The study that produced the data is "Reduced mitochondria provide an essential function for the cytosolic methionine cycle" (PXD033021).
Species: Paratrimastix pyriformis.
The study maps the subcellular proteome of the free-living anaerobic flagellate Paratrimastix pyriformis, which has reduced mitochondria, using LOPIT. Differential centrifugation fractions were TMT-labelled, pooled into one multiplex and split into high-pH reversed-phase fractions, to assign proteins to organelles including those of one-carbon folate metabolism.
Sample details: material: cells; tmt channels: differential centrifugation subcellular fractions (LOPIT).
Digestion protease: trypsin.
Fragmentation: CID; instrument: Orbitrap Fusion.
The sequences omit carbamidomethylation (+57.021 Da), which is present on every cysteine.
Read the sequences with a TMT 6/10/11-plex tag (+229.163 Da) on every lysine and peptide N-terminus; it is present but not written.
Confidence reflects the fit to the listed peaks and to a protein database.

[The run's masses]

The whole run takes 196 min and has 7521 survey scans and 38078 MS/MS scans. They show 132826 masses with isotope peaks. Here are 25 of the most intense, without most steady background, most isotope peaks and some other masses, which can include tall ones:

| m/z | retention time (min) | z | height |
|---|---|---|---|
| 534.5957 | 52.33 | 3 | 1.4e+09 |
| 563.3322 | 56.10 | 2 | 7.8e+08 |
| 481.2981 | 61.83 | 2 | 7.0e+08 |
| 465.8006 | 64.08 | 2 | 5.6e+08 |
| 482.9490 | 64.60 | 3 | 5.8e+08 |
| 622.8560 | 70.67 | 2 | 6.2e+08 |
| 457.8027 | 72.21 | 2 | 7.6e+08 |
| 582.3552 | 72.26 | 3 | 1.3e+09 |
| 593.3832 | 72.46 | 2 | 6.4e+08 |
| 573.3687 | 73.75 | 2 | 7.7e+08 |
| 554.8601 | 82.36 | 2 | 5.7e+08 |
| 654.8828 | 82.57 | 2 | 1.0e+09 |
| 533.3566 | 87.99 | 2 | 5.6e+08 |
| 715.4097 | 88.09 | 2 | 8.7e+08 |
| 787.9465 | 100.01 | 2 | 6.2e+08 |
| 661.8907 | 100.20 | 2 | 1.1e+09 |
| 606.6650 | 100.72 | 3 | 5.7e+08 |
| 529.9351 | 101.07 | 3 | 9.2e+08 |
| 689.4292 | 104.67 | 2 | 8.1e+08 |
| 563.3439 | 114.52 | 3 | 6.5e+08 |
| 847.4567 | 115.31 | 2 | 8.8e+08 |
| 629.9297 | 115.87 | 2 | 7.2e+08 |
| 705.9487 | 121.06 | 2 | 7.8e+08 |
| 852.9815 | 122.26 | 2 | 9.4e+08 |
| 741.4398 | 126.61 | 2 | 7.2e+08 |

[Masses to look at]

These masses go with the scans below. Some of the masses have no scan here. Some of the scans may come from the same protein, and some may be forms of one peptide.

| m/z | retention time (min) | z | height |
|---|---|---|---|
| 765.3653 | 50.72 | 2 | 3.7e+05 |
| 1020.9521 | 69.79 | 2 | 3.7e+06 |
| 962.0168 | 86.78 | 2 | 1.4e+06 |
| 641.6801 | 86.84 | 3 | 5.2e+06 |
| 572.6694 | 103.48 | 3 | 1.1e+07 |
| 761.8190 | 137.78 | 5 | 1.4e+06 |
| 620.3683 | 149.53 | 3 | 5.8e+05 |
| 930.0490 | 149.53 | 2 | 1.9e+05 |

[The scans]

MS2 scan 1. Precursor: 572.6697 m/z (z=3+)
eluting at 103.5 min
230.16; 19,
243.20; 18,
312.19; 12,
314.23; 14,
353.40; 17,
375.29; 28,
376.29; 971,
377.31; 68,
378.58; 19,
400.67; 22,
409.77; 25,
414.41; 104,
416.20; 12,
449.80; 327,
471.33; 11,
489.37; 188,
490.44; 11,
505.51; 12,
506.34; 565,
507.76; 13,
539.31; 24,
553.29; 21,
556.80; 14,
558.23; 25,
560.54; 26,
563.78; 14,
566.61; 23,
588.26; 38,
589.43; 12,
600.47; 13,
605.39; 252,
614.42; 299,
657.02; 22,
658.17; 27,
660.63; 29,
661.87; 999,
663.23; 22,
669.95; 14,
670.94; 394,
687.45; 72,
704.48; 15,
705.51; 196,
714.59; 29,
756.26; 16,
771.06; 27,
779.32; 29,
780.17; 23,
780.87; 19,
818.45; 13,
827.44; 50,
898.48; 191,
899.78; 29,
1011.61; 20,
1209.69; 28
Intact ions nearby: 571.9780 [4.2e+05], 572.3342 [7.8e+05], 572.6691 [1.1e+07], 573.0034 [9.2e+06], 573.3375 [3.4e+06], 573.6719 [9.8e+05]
Call: AN[+0.9840]TAPAAAIESIK
Confidence: about even
Other candidates: none in contention
Source protein: Cobalamin synthesis protein P47K (PAPYR_6463, A0ABQ8UME8), if the peptide is right
Peak annotations: y5++ 409.77 | y2 489.37 | y4-H2O 687.45 | b7 827.44 | b8 898.48

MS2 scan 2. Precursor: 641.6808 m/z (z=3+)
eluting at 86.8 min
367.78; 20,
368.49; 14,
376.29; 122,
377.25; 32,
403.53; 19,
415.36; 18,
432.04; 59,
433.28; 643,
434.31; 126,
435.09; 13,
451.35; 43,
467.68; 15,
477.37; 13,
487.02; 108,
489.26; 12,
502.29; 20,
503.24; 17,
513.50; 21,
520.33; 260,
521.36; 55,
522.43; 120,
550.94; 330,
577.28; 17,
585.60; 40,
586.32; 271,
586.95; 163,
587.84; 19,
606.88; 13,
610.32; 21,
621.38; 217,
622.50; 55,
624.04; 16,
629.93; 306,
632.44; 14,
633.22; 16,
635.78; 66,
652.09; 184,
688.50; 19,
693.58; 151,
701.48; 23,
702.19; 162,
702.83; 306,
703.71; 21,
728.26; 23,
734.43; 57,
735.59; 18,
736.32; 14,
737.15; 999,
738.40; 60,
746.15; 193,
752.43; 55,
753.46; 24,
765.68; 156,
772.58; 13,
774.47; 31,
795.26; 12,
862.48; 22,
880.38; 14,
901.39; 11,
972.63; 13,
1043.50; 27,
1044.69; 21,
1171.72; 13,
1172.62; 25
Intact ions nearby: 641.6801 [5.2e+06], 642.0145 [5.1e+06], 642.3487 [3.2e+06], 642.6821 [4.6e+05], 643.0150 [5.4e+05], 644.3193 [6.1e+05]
Call: LETQAEAAGAMTSGK
Confidence: highly likely
Other candidates: none in contention
Source protein: Lysosomal dipeptide transporter MFSD1 (PAPYR_8479, A0ABQ8UDY7)
Peak annotations: y1 376.29 | y3 520.33 | y4 621.38 | y5-H2O 734.43 | y5 752.43 | y7-H2O 862.48

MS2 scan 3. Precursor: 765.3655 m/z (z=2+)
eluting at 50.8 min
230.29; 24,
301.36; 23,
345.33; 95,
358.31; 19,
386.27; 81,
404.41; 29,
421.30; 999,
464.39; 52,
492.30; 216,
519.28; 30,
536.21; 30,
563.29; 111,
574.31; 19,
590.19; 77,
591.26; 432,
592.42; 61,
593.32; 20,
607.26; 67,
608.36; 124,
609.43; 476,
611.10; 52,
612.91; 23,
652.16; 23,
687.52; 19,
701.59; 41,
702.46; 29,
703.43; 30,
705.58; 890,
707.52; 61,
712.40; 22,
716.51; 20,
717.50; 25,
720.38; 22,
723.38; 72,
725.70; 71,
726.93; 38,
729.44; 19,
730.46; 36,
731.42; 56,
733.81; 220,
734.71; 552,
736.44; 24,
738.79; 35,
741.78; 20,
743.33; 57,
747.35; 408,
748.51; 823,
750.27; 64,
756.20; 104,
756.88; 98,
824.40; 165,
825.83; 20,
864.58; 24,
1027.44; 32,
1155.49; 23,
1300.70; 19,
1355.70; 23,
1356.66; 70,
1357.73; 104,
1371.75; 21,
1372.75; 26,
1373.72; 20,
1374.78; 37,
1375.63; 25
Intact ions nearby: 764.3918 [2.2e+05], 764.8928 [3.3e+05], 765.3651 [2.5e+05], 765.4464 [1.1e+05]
Call: SCNDTGYQSIR
Confidence: more likely than not
Other candidates: none in contention
Source protein: dihydropyrimidine dehydrogenase (NADP(+)) (PAPYR_7651, A0ABQ8UI72), if the peptide is right
Peak annotations: a3 563.29 | b3 591.26 | y10++ 607.26 | y6 723.38 | prec-NH3++ 756.88 | y7 824.40 | b7 1027.44 | b8 1155.49

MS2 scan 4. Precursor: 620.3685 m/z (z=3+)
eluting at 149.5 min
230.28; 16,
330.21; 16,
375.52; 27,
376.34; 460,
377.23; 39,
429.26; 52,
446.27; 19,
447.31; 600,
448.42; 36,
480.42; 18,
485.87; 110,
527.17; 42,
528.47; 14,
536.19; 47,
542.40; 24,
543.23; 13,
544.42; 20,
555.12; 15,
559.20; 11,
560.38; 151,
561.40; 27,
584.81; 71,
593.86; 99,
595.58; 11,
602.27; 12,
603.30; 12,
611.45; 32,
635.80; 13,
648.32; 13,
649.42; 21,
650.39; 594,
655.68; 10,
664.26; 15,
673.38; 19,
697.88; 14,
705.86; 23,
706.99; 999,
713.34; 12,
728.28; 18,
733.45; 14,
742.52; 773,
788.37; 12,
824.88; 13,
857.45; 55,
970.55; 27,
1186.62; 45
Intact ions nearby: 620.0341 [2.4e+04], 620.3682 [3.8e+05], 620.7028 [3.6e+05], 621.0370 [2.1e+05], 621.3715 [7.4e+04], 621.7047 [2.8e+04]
Call: AQDLAEITDLLAK
Confidence: almost certain
Other candidates: none in contention
Source protein: Histidine kinase (PAPYR_3615, A0ABQ8UM18)
Peak annotations: b2 429.26 | y2 447.31 | y3 560.38 | y10-H2O++ 649.42 | b6 857.45 | b7 970.55 | b9 1186.62

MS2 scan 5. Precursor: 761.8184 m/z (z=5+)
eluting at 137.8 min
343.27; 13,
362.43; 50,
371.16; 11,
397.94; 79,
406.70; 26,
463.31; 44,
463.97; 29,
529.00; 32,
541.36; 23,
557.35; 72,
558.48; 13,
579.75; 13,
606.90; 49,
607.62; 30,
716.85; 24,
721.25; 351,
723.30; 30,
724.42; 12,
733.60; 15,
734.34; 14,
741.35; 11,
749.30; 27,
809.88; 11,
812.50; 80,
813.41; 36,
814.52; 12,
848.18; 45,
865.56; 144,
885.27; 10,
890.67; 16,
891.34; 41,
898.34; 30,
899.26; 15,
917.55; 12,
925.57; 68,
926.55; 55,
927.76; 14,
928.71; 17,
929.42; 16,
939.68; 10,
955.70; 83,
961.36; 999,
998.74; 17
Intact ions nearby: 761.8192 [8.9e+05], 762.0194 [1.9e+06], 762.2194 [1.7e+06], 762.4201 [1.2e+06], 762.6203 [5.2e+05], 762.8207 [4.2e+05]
Call: LPTISALPLEDNLM[+15.9949]EWHCNLVGPEKPK
Confidence: about even
Other candidates: none in contention
Source protein: Ubiquitinconjugating enzyme subfamily protein (PAPYR_6789, A0ABQ8UK41), if the peptide is right
Peak annotations: b3 541.36 | y6++ 557.35 | y7++ 606.90 | b6 812.50 | b7 925.57

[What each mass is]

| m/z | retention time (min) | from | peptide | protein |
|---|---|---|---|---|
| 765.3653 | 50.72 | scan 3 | SCNDTGYQSIR (uncertain) | dihydropyrimidine dehydrogenase (NADP(+)) (A0ABQ8UI72), if the peptide is right |
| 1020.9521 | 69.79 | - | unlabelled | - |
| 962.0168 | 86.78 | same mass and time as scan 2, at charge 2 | LETQAEAAGAMTSGK | Lysosomal dipeptide transporter MFSD1 (A0ABQ8UDY7) |
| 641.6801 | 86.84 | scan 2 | LETQAEAAGAMTSGK | Lysosomal dipeptide transporter MFSD1 (A0ABQ8UDY7) |
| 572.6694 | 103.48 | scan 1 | AN[+0.9840]TAPAAAIESIK (uncertain) | Cobalamin synthesis protein P47K (A0ABQ8UME8), if the peptide is right |
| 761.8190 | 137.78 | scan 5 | LPTISALPLEDNLM[+15.9949]EWHCNLVGPEKPK (uncertain) | Ubiquitinconjugating enzyme subfamily protein (A0ABQ8UK41), if the peptide is right |
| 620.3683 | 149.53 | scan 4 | AQDLAEITDLLAK | Histidine kinase (A0ABQ8UM18) |
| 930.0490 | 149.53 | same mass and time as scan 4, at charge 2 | AQDLAEITDLLAK | Histidine kinase (A0ABQ8UM18) |